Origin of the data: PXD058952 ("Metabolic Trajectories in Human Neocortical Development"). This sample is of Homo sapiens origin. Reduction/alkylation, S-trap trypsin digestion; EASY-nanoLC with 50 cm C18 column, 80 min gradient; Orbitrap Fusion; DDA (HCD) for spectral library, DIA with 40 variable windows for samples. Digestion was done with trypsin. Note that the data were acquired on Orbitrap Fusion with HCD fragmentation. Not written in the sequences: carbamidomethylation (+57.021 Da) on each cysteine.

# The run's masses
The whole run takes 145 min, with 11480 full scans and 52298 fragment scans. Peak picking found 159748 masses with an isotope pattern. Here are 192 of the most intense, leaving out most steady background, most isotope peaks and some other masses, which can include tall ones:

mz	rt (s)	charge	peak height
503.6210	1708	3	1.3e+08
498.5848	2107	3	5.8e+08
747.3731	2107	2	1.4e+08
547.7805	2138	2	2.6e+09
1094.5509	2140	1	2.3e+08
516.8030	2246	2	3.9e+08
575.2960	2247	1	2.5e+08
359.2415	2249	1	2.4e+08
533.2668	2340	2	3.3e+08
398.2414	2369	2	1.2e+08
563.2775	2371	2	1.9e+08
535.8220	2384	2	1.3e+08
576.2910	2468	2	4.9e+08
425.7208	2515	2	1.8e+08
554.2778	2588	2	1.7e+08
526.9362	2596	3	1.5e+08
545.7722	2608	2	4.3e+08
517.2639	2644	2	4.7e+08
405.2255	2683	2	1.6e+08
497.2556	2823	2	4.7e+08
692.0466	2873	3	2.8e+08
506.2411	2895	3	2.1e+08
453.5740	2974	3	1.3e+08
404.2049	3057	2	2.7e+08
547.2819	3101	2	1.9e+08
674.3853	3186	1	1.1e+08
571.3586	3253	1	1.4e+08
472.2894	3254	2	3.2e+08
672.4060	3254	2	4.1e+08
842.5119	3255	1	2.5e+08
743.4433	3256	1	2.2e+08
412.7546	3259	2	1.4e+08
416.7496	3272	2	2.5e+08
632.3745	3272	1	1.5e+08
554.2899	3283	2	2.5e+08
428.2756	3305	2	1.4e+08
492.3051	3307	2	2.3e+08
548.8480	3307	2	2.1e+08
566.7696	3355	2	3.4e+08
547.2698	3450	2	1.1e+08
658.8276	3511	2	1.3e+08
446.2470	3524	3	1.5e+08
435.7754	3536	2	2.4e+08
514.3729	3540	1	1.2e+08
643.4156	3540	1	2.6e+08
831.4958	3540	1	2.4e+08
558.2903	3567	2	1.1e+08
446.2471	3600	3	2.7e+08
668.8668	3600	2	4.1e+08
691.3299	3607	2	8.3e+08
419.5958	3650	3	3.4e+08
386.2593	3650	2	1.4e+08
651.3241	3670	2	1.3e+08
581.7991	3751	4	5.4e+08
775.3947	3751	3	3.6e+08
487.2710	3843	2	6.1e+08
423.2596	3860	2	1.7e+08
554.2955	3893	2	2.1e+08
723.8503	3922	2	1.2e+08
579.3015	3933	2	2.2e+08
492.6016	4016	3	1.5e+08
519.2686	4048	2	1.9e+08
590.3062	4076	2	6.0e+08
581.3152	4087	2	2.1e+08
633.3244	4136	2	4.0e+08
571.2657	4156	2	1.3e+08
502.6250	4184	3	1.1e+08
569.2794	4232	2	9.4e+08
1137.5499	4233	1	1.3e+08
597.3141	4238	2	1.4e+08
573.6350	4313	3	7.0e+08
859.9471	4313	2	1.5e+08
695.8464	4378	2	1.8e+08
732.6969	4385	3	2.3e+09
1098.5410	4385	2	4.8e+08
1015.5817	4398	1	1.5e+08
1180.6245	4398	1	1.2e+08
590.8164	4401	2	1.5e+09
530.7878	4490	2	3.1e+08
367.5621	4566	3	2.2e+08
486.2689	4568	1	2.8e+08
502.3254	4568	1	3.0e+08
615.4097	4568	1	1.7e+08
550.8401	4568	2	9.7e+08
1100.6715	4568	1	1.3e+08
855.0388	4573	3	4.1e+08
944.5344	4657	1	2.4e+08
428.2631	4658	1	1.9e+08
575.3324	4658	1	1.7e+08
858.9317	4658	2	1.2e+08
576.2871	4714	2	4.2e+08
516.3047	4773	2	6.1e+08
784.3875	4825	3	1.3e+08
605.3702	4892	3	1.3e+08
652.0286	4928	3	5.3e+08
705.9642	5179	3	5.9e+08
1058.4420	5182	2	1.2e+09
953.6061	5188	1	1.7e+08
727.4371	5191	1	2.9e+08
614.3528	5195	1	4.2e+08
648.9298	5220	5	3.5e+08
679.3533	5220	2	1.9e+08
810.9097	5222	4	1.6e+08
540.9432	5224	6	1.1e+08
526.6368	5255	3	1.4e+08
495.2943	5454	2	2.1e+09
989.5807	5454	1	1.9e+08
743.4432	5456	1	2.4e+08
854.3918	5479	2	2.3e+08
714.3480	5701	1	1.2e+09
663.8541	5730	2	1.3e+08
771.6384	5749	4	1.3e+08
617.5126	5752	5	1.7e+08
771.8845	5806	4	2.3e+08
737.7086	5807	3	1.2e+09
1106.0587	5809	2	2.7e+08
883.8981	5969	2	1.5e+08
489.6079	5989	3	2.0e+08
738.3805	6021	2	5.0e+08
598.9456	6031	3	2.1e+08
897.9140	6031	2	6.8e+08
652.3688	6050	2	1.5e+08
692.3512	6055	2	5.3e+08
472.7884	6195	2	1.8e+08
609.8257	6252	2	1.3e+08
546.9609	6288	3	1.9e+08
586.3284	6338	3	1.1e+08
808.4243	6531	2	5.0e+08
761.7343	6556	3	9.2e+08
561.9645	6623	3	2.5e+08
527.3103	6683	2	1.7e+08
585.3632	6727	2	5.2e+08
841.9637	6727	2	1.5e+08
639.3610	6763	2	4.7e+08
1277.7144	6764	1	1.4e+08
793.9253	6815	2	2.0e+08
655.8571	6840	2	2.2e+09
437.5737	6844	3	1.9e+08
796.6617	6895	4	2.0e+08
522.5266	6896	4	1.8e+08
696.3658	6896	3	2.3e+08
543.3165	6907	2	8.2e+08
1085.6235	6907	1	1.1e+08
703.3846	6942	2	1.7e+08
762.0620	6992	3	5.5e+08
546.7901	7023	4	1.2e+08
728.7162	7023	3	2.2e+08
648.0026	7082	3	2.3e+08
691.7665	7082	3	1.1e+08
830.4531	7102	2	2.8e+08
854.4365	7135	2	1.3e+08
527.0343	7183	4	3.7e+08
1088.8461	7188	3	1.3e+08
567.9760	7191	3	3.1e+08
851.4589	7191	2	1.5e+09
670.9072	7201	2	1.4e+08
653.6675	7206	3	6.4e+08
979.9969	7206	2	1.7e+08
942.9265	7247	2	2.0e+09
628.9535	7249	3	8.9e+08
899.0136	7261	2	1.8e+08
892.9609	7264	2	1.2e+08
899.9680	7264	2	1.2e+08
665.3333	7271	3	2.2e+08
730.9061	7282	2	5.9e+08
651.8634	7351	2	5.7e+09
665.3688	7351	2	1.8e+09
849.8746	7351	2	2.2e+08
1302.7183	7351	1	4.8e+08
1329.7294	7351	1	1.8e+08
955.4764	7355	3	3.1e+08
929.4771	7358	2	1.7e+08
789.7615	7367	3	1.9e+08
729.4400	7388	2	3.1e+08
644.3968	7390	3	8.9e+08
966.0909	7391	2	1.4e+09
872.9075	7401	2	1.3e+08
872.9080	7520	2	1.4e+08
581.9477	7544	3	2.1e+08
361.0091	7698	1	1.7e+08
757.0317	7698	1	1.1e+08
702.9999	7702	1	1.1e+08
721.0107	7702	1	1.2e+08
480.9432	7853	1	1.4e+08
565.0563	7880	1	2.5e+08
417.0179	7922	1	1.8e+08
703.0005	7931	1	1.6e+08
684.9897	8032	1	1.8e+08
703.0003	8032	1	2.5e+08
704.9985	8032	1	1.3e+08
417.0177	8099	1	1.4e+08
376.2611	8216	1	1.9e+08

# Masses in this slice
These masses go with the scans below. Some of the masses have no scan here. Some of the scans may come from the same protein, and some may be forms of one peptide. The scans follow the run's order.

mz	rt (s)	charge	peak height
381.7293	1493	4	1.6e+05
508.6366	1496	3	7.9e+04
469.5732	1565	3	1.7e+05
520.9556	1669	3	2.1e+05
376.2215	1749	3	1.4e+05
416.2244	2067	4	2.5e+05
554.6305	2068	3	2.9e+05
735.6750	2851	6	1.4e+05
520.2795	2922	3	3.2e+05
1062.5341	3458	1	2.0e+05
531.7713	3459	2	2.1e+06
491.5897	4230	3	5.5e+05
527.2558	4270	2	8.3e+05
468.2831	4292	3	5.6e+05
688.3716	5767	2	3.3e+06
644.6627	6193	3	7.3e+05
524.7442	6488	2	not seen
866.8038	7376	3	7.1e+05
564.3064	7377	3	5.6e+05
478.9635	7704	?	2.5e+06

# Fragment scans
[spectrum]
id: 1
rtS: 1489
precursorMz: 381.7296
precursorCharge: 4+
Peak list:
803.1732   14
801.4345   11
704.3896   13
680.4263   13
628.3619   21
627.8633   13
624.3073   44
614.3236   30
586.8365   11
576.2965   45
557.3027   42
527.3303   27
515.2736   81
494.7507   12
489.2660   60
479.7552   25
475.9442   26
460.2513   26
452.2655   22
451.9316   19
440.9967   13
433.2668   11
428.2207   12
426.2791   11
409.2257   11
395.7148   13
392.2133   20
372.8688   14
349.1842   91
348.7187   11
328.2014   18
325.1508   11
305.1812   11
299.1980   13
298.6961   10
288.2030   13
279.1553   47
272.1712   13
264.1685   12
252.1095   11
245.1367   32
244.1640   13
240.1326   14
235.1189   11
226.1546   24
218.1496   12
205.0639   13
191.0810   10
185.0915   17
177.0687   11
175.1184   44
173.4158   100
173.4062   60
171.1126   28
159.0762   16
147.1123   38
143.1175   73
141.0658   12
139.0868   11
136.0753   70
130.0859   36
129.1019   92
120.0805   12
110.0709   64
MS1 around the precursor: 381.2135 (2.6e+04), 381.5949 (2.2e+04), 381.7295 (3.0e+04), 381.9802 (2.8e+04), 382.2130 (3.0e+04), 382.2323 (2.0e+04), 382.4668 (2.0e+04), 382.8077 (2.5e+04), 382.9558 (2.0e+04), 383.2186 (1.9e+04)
Matches:
  VAVVRTPPKSPSSAK: confident, 99%
Ions assigned:
y1-H2O	129.1019
a2	143.1175
y5	489.2660
y6	576.2965
y1	147.1123
y1-NH3	130.0859
y5^2	245.1367
b2	171.1126
y13^3 isotope	452.2655
y4	392.2133
y13^3	451.9316
y7	704.3896
y12^2	627.8633
y2	218.1496
int. AVVR	426.2791
y3	305.1812

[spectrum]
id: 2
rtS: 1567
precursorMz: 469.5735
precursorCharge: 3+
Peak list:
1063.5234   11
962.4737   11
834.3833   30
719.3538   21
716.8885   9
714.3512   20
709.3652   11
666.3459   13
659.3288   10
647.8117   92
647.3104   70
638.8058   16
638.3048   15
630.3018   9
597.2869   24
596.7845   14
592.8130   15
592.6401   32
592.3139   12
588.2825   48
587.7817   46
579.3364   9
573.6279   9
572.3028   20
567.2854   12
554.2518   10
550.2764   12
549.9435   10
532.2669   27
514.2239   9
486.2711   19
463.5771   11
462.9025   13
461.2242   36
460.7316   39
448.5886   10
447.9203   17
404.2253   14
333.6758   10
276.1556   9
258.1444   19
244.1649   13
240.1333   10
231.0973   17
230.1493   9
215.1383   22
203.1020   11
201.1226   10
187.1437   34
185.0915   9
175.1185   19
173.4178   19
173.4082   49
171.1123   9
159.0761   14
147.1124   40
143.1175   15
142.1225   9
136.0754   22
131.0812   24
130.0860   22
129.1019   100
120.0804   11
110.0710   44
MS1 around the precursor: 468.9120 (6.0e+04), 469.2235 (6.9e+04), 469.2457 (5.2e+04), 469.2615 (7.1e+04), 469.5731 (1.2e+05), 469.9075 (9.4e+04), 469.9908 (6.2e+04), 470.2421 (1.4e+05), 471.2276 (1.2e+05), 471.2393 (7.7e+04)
Matches:
  LTETKDGSGLEEK: confident, 99%
Ions assigned:
y1-H2O	129.1019
y12^2 isotope	647.8117
y12^2	647.3104
y11-H2O^2 isotope	588.2825
y11-H2O^2	587.7817
y1	147.1124
a2	187.1437
y8	834.3833
y10^2	532.2669
y1-NH3	130.0860
b2	215.1383
y7	719.3538
y2-H2O	258.1444
y12-H2O^2 isotope	638.8058
y12-H2O^2	638.3048
y11^2	596.7845
y3^2	203.1020
y10	1063.5234
y9	962.4737
y2	276.1556

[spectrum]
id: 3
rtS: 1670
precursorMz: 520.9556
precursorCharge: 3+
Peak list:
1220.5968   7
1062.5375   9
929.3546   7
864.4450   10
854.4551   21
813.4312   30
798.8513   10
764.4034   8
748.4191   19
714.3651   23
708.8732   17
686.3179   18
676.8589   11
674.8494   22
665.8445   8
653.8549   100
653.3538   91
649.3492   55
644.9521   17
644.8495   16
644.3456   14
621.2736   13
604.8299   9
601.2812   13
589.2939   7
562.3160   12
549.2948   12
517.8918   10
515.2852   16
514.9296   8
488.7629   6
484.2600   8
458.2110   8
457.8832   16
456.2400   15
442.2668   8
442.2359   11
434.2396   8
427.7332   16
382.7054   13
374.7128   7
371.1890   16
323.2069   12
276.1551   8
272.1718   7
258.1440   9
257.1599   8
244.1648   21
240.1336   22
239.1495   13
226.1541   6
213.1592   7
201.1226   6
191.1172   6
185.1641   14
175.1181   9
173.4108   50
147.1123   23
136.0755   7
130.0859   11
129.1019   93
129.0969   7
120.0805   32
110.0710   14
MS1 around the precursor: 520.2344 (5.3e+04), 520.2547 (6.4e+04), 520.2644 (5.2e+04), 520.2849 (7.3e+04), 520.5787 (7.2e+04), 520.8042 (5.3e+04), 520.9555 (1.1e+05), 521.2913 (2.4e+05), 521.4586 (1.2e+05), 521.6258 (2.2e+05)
Matches:
  LVKEDEVVSSEKAK: confident, 99%
Ions assigned:
y1-H2O	129.1019
y6	649.3492
b7	813.4312
b6	714.3651
y1	147.1123
y12^2	674.8494
y7	748.4191
a2	185.1641
y5	562.3160
y1-NH3	130.0859
y12-H2O^2	665.8445
y7^2	374.7128
b2	213.1592
y11	1220.5968
y9^2	488.7629
y2-NH3	201.1226

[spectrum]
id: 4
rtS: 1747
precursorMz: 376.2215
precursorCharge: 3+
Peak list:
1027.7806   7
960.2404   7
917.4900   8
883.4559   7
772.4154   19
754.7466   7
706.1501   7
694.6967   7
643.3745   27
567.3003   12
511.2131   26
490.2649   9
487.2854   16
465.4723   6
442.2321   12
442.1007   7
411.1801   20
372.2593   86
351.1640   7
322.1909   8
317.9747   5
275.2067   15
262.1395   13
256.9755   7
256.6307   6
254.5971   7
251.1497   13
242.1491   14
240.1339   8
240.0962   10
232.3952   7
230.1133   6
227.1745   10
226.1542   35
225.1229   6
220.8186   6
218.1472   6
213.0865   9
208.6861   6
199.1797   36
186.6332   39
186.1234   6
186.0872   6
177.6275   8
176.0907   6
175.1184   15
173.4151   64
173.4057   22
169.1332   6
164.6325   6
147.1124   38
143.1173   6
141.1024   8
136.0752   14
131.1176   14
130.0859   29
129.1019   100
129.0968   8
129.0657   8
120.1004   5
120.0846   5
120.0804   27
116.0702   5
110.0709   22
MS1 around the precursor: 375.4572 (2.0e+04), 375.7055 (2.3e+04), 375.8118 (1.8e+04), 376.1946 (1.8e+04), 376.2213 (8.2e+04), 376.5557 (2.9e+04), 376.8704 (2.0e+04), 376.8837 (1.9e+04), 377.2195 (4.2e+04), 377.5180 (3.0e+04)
Matches:
  ILQEGVDPKK: confident, 99%
Ions assigned:
y1-H2O	129.1019
y3	372.2593
y3^2	186.6332
y1	147.1124
a2	199.1797
y1-NH3	130.0859
y6	643.3745
y7	772.4154
y4	487.2854
y2	275.2067
y8-NH3^2	442.2321
b2	227.1745
y6^2	322.1909
y8-NH3	883.4559

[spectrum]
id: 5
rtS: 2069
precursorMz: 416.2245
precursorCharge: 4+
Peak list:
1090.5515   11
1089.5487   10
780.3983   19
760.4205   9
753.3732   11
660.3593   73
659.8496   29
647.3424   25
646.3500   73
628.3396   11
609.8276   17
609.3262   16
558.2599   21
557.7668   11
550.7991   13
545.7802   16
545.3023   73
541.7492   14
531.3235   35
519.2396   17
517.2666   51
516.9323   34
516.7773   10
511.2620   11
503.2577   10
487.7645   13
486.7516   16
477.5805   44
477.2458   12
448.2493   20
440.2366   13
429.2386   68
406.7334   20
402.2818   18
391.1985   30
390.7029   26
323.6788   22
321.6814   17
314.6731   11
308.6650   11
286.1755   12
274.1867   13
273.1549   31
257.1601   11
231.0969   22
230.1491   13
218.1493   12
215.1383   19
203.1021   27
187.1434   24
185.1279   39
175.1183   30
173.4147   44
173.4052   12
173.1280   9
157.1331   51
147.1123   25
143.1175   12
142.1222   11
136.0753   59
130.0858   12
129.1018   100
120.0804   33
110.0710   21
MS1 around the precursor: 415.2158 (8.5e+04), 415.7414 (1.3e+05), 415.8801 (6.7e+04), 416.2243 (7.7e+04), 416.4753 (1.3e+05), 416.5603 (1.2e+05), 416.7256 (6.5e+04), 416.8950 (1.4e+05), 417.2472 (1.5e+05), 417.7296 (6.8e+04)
Against scan 2, the neutral mass is about 255.17 Da heavier. Recurring here: that scan's b2. Shifted by that mass, divided by the ion's charge: scan 2's y1 to 402.2818 (y3 here), y2 to 531.3235 (y4 here), y8 to 1089.5487 (y10 here), y10^2 to 659.8496 (y12^2 here).
Matches:
  LTETKDGSGLEEKVR: confident, 99%
Ions assigned:
y5	660.3593
y14^3 isotope	517.2666
y4	531.3235
y14^3	516.9323
y1	175.1183
y12^2	659.8496
a2	187.1434
y7-H2O^2	406.7334
b2	215.1383
y3	402.2818
y5-H2O^2	321.6814
y11^2 isotope	609.8276
y11^2	609.3262
y9^2	487.7645
y12^3	440.2366
y2	274.1867
y10 isotope	1090.5515
b11-NH3^2	557.7668
y2-NH3	257.1601
y10	1089.5487

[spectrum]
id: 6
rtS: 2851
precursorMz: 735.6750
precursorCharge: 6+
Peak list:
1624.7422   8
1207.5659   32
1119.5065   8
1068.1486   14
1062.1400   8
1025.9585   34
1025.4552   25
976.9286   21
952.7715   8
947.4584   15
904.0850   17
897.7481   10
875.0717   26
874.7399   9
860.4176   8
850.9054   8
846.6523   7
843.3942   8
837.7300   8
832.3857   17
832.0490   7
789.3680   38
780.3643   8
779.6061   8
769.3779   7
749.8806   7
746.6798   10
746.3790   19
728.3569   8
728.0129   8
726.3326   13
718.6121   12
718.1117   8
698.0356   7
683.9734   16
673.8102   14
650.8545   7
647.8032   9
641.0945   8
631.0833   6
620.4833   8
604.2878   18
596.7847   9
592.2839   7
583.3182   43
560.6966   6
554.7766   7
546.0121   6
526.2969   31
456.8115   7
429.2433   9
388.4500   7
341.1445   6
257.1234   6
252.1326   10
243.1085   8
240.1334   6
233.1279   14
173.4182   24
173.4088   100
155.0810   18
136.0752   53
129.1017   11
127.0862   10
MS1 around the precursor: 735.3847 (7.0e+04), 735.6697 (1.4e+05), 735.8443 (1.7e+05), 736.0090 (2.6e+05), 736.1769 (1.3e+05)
Matches:
  KQPHGGQQKPSYGSGYQSHQGQQQSYN[Deamidated]QSPYSNYGPPQGK: tentative, 45%
  KQPHGGQQKPSYGSGYQSHQGQQQSYNQ[Deamidated]SPYSNYGPPQGK: doubtful, 10%
  KQPHGGQQKPSYGSGYQSHQGQQQ[Deamidated]SYNQSPYSNYGPPQGK: doubtful, 5%
  KQPHGGQQKPSYGSGYQSHQGQQ[Deamidated]QSYNQSPYSNYGPPQGK: doubtful, 5%
Too few site-determining ions to place the modification firmly.
Ions assigned for the first candidate:
imm. Y	136.0752
y6	583.3182
b22^3	789.3680
y11	1207.5659
y5	526.2969
b24^3 isotope	875.0717
y7	746.3790
y11^2	604.2878
b23^3 isotope	832.3857
y9	947.4584
b29^3	1068.1486
y1-H2O	129.1017
b21^3	746.6798
int. GPP	252.1326
b24^3	874.7399
y4	429.2433
y12^2	647.8032
y8	860.4176
int. GGQ	243.1085
b16^2	850.9054
b21^2	1119.5065
y8-NH3	843.3942
b15^2	769.3779
b23^3	832.0490
b2-NH3	240.1334

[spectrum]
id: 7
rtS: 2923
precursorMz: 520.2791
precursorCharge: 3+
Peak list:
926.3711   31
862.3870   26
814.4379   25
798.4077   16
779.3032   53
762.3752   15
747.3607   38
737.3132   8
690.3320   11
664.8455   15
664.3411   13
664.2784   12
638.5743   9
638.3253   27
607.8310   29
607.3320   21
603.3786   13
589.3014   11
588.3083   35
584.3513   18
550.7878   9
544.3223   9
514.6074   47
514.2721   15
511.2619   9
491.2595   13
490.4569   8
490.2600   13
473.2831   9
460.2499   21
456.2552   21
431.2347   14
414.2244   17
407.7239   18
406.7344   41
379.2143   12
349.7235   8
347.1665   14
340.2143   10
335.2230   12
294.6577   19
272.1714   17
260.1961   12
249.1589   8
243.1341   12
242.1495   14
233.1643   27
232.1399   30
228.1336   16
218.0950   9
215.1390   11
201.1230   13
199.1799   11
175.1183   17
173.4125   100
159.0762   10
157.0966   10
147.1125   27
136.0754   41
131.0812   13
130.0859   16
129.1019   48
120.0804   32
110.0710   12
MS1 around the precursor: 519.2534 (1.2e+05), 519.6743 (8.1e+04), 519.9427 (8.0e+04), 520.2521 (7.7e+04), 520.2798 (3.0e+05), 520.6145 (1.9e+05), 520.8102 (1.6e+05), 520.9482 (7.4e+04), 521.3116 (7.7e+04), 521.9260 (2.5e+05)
Matches:
  RALDKLDGTEIN[Deamidated]GR: confident, 99%
Ions assigned:
b7^2	406.7344
y7	747.3607
y2	232.1399
y8	862.3870
b4	456.2552
y4	460.2499
b5	584.3513
y1	175.1183
b12^2 isotope	664.8455
precursor-H2O^3	514.2721
y3	347.1665
b12^2	664.3411
b6-H2O^2	340.2143

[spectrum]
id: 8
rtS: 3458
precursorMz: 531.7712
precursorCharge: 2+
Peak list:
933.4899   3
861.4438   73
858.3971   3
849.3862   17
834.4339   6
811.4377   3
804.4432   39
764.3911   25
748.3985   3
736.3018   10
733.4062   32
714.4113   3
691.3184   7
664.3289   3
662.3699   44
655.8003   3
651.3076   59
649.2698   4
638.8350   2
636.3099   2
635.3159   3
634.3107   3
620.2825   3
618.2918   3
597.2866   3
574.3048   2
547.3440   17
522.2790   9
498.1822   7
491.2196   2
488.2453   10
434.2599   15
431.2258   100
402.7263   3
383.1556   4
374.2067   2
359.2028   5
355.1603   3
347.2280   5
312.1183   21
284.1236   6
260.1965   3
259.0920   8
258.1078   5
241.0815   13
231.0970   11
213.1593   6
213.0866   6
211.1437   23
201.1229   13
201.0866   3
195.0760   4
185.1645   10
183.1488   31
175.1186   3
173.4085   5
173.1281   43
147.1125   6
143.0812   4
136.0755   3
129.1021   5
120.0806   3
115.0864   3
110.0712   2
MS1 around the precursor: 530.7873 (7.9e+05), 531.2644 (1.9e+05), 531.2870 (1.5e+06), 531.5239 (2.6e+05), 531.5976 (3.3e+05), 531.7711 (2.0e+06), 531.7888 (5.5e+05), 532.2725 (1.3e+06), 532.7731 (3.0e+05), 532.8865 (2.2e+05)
Matches:
  EEAADLSSLK: confident, 99%
Ions assigned:
y6	662.3699
y8	804.4432
y7	733.4062
b3-H2O	312.1183
y5	547.3440
y4	434.2599
b2-H2O	241.0815
a2	231.0970
b2	259.0920
b5-H2O	498.1822
y1	147.1125
y3	347.2280
y1-H2O	129.1021
int. AAD	258.1078
b4-H2O	383.1556
y2	260.1965
y9	933.4899
y8^2	402.7263

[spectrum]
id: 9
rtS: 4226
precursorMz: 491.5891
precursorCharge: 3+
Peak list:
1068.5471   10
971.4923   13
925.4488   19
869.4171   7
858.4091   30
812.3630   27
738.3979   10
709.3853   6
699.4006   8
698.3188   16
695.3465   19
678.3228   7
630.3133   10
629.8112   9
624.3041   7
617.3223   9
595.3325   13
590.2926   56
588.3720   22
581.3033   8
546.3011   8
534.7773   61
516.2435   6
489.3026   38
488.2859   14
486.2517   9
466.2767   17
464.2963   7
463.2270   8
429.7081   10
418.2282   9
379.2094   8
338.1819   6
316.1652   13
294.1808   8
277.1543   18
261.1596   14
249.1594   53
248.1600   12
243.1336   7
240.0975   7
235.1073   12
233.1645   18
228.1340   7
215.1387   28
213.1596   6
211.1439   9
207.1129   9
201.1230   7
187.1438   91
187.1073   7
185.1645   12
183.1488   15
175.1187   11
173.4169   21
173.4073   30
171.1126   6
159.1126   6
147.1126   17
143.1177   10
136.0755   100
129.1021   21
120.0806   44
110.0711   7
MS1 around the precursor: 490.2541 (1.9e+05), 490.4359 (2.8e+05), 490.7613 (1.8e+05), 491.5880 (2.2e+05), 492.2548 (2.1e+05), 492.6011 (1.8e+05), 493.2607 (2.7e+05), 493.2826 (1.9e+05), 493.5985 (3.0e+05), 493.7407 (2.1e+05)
Matches:
  TLFSVINN[Deamidated]GHNQK: leaning, 65%
  TLFSVINNGHN[Deamidated]QK: doubtful, 5%
Too few site-determining ions to place the modification firmly.
Ions assigned for the first candidate:
a2	187.1438
imm. F	120.0806
b2	215.1387
y7	812.3630
y1-H2O	129.1021
y8	925.4488
y1	147.1126
y6	698.3188
y11^2 isotope	630.3133
y11^2	629.8112
y8^2	463.2270
imm. H	110.0711

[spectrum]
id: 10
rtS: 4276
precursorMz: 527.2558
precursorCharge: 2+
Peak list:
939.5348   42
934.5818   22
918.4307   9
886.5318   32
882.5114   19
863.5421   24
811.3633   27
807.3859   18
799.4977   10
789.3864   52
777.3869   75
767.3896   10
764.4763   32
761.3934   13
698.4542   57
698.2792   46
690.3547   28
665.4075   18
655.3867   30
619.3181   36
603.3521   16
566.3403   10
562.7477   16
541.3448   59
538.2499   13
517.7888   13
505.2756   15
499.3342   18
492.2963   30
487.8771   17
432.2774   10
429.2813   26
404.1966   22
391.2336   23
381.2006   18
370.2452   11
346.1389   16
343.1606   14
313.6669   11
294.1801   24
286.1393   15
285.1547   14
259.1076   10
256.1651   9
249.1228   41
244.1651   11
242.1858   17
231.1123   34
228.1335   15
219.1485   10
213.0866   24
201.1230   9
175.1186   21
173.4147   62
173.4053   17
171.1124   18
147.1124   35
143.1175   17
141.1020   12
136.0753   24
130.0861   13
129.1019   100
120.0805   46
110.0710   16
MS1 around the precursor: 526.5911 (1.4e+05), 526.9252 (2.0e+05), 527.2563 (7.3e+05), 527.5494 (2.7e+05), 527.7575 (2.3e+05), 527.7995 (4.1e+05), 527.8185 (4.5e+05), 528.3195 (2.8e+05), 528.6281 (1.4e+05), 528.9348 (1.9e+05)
Matches:
  EFSANNPFK: confident, 99%
Ions assigned:
y1-H2O	129.1019
y7	777.3869
imm. F	120.0805
a2	249.1228
y5	619.3181
y1	147.1124
y6	690.3547
y2	294.1801
y3	391.2336
b3-H2O	346.1389
y4	505.2756
y1-NH3	130.0861
b2-H2O	259.1076

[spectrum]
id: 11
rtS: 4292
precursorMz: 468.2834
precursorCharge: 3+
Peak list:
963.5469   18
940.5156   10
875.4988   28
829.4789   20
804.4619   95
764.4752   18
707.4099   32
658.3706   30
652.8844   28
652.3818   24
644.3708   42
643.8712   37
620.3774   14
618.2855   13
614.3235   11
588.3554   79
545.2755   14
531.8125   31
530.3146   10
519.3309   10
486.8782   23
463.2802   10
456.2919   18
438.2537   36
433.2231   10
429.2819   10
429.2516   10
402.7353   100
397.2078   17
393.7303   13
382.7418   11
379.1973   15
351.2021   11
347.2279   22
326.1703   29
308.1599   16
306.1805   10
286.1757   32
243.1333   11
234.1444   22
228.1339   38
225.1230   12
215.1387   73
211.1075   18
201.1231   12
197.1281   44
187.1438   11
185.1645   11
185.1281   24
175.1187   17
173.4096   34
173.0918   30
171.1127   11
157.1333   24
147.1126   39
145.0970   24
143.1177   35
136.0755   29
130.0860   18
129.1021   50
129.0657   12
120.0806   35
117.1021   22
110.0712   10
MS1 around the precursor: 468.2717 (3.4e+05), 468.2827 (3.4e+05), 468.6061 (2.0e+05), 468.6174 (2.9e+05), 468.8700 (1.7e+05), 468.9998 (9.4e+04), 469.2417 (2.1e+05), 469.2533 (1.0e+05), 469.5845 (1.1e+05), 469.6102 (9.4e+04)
Matches:
  VQIVYK[Methyl]PVDLSK: fairly confident, 85%
Ions assigned:
y10^2	588.3554
y1-H2O	129.1021
y11-NH3^2 isotope	644.3708
y1	147.1126
b2	228.1339
y11-NH3^2	643.8712
y9^2	531.8125
y6	658.3706
imm. Y	136.0755
y11^2 isotope	652.8844
y11^2	652.3818
y3	347.2279
y2	234.1444
y8	963.5469
b2-NH3	211.1075
y1-NH3	130.0860

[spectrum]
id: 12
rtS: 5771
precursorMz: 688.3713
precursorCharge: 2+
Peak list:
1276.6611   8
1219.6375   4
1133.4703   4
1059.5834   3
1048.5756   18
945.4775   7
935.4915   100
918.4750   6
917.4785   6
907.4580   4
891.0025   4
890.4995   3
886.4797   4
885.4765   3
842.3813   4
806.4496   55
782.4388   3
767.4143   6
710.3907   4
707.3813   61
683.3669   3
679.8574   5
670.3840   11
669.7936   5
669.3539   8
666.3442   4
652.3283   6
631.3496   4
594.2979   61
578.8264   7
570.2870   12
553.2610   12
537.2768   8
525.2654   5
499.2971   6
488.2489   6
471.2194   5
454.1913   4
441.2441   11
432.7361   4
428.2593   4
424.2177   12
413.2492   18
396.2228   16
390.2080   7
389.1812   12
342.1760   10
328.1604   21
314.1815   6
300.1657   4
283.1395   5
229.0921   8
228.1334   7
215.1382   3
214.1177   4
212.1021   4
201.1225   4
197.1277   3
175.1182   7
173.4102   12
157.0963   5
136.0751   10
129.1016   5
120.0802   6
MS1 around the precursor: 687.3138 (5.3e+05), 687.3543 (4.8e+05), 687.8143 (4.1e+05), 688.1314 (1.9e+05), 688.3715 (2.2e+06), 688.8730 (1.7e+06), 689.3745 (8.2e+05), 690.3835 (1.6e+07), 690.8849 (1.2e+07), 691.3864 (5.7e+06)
Matches:
  VGGNIEVLGFNTR: confident, 99%
Ions assigned:
y8	935.4915
y6	707.3813
y5	594.2979
y7	806.4496
b4	328.1604
y9	1048.5756
a5	413.2492
b6	570.2870
b5-NH3	424.2177
b6-NH3	553.2610
b5	441.2441
int. GGNI	342.1760
int. GGN	229.0921
y12	1276.6611
y4	537.2768
b7	669.3539
int. NI	228.1334
y3	390.2080
y1	175.1182
b7-NH3	652.3283
imm. F	120.0802
y8-H2O isotope	918.4750
y8-H2O	917.4785
b2	157.0963
precursor-NH3^2	679.8574
a2	129.1016
b3	214.1177
y11	1219.6375
a4	300.1657
b8	782.4388

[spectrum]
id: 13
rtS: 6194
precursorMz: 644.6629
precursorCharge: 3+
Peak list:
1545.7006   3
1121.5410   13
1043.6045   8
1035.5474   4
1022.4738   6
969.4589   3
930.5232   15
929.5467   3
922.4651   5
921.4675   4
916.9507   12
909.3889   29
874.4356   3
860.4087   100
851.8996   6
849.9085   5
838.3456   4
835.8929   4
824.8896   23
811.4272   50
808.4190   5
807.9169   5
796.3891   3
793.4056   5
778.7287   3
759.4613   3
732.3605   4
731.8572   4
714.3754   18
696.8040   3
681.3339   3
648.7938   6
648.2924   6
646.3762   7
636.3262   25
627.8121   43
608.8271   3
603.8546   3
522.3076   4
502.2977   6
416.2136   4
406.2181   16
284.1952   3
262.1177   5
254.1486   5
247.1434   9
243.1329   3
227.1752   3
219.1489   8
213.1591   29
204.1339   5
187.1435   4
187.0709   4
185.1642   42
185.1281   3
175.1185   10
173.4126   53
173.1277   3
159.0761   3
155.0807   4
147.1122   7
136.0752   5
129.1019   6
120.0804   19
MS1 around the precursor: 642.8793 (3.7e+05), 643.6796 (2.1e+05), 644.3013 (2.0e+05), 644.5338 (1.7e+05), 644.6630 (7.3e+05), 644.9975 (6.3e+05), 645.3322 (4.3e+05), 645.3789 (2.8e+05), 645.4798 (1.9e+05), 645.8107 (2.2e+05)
Matches: no peptide assigned

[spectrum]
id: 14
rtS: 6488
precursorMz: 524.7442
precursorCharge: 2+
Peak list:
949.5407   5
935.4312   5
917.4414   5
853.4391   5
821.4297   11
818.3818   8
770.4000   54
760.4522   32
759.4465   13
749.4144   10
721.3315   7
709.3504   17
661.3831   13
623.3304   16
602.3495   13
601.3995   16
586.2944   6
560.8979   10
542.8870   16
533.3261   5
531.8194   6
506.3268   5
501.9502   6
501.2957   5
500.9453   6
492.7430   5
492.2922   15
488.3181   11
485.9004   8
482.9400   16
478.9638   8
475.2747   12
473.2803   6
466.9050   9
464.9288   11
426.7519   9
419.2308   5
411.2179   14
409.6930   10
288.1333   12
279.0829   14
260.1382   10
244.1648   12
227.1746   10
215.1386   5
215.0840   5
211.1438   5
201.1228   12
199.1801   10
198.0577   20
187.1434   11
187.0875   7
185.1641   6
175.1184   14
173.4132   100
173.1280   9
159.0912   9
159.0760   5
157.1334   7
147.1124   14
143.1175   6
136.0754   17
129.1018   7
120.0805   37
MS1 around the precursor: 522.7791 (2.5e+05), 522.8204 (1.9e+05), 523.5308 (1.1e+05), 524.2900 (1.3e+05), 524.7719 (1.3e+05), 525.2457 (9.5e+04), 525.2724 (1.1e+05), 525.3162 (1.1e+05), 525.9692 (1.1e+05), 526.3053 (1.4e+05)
Matches:
  MM[Oxidation]FMGFIR: leaning, 80%
  M[Oxidation]MFMGFIR: doubtful, 20%
Too few site-determining ions to place the modification firmly.
Ions assigned for the first candidate:
y6	770.4000
imm. F	120.0805
y5	623.3304
y4	492.2922
b2	279.0829
y1	175.1184
precursor-CH4SO^2	492.7430
y7	917.4414
b2-CH4SO	215.0840
y7-CH4SO	853.4391

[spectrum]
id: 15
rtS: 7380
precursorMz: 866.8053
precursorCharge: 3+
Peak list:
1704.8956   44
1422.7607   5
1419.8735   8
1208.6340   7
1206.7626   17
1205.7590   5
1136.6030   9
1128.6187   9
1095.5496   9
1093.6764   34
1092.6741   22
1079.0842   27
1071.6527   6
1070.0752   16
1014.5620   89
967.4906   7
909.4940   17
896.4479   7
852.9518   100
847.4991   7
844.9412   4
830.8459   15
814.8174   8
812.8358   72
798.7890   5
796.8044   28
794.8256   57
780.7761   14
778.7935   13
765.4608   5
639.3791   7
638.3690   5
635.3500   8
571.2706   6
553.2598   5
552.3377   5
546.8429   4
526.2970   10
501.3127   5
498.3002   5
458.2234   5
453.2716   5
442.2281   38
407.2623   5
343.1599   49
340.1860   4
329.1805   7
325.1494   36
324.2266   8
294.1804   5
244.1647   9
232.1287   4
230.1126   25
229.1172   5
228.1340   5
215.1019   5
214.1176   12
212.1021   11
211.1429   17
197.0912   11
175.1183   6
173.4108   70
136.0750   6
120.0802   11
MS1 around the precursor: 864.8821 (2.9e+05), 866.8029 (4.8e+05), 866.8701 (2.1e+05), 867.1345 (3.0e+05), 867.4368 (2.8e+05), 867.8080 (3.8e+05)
Matches:
  [Acetyl]-ATQVEPLLPGGATLLQAEEHGGLVR: confident, 99%
Ions assigned:
y17^2	852.9518
y20^2	1014.5620
b3	343.1599
y17	1704.8956
b4	442.2281
b3-H2O	325.1494
y21^2	1079.0842
int. TQ	230.1126
y18^2	909.4940
int. PL	211.1429
y21-H2O^2	1070.0752
b2-H2O	197.0912
int. PGG	212.1021
y22^2	1128.6187
y10	1095.5496
int. PLL	324.2266
y8	896.4479
y9	967.4906
int. TQV	329.1805
y11	1208.6340
y1	175.1183
b5	571.2706
y13	1422.7607
int. TQVE	458.2234
b2	215.1019
int. VE	229.1172
int. EPLL	453.2716
b5-H2O	553.2598
y6	638.3690
y5	501.3127
int. QV	228.1340
int. EPL	340.1860

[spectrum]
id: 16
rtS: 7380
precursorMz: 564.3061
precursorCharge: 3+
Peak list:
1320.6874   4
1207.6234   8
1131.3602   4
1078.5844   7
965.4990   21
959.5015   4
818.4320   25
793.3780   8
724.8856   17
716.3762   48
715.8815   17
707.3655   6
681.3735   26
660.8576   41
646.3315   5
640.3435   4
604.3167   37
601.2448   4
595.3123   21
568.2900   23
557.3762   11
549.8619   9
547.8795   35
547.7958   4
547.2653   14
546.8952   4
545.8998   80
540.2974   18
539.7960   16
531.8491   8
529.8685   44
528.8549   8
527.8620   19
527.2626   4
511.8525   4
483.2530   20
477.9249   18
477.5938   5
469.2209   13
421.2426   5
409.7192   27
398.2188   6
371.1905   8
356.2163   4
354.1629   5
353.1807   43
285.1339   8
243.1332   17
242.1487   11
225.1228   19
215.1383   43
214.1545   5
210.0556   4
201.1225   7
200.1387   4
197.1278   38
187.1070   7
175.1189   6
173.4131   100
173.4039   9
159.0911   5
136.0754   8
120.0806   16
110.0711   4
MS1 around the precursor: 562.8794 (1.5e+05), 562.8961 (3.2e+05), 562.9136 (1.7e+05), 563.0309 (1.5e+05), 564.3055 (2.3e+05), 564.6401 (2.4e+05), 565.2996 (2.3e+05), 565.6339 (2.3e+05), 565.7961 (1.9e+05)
Matches:
  ELQLEIFHLVMYR: confident, 99%
Ions assigned:
y11-NH3^2	716.3762
b3-H2O	353.1807
a2	215.1383
y10^2	660.8576
y9^2	604.3167
y6^2	409.7192
y5	681.3735
y6	818.4320
y4	568.2900
b5-H2O	595.3123
y7	965.4990
y7^2	483.2530
b2-H2O	225.1228
y8^2 isotope	540.2974
y11^2	724.8856
b2	243.1332
y11-H2O^2	715.8815
y8^2	539.7960
imm. F	120.0806
y3	469.2209
int. LQ	242.1487
imm. Y	136.0754
b3	371.1905
int. FH	285.1339
y9	1207.6234
y8	1078.5844
y1	175.1189
int. IFH	398.2188
int. LQ-CO	214.1545
b3-NH3	354.1629
int. EIFH	527.2626
int. LEI	356.2163
imm. H	110.0711

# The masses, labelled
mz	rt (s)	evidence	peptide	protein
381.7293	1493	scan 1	VAVVRTPPKSPSSAK	MAPT
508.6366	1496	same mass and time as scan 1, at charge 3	VAVVRTPPKSPSSAK	MAPT
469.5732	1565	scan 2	LTETKDGSGLEEK	NASP
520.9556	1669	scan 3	LVKEDEVVSSEKAK	RTN4
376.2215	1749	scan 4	ILQEGVDPKK	HADHA
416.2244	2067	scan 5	LTETKDGSGLEEKVR	NASP
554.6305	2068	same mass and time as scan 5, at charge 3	LTETKDGSGLEEKVR	NASP
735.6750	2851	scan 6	KQPHGGQQKPSYGSGYQSHQGQQQSYN[Deamidated]QSPYSNYGPPQGK (only a guess)	ILF3, if the peptide is right
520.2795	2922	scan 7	RALDKLDGTEIN[Deamidated]GR	SRSF6
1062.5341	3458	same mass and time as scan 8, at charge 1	EEAADLSSLK	PRXL2A
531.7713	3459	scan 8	EEAADLSSLK	PRXL2A
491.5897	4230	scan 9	TLFSVINN[Deamidated]GHNQK (uncertain)	PDS5B, if the peptide is right
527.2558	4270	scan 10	EFSANNPFK	CHD3 (or a close relative)
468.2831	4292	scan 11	VQIVYK[Methyl]PVDLSK	MAPT
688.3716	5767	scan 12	VGGNIEVLGFNTR	CHD3
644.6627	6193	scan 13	unlabelled	-
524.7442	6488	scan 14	MM[Oxidation]FMGFIR (site uncertain)	PRXL2A
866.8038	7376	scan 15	[Acetyl]-ATQVEPLLPGGATLLQAEEHGGLVR	LARP1
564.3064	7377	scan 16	ELQLEIFHLVMYR	CHD3
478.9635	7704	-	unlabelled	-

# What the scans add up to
- Scans 1 and 11: 2 peptides of Microtubule-associated protein tau (MAPT, P10636). These scans cover residues 543-557 and 623-634 of its 758 residues.
- Scans 2 and 5: 2 peptides of Nuclear autoantigenic sperm protein (NASP, P49321). These scans cover residues 401-415 of its 788 residues.
- Scans 8 and 14: 2 peptides of Peroxiredoxin-like 2A (PRXL2A, Q9BRX8). These scans cover residues 90-99 and 148-155 of its 229 residues.
- Scans 10, 12 and 16: 3 peptides of Chromodomain-helicase-DNA-binding protein 3 (CHD3, Q12873). These scans cover residues 195-203, 567-579 and 1403-1415 of its 2000 residues. 1 of the peptides could also come from a close relative.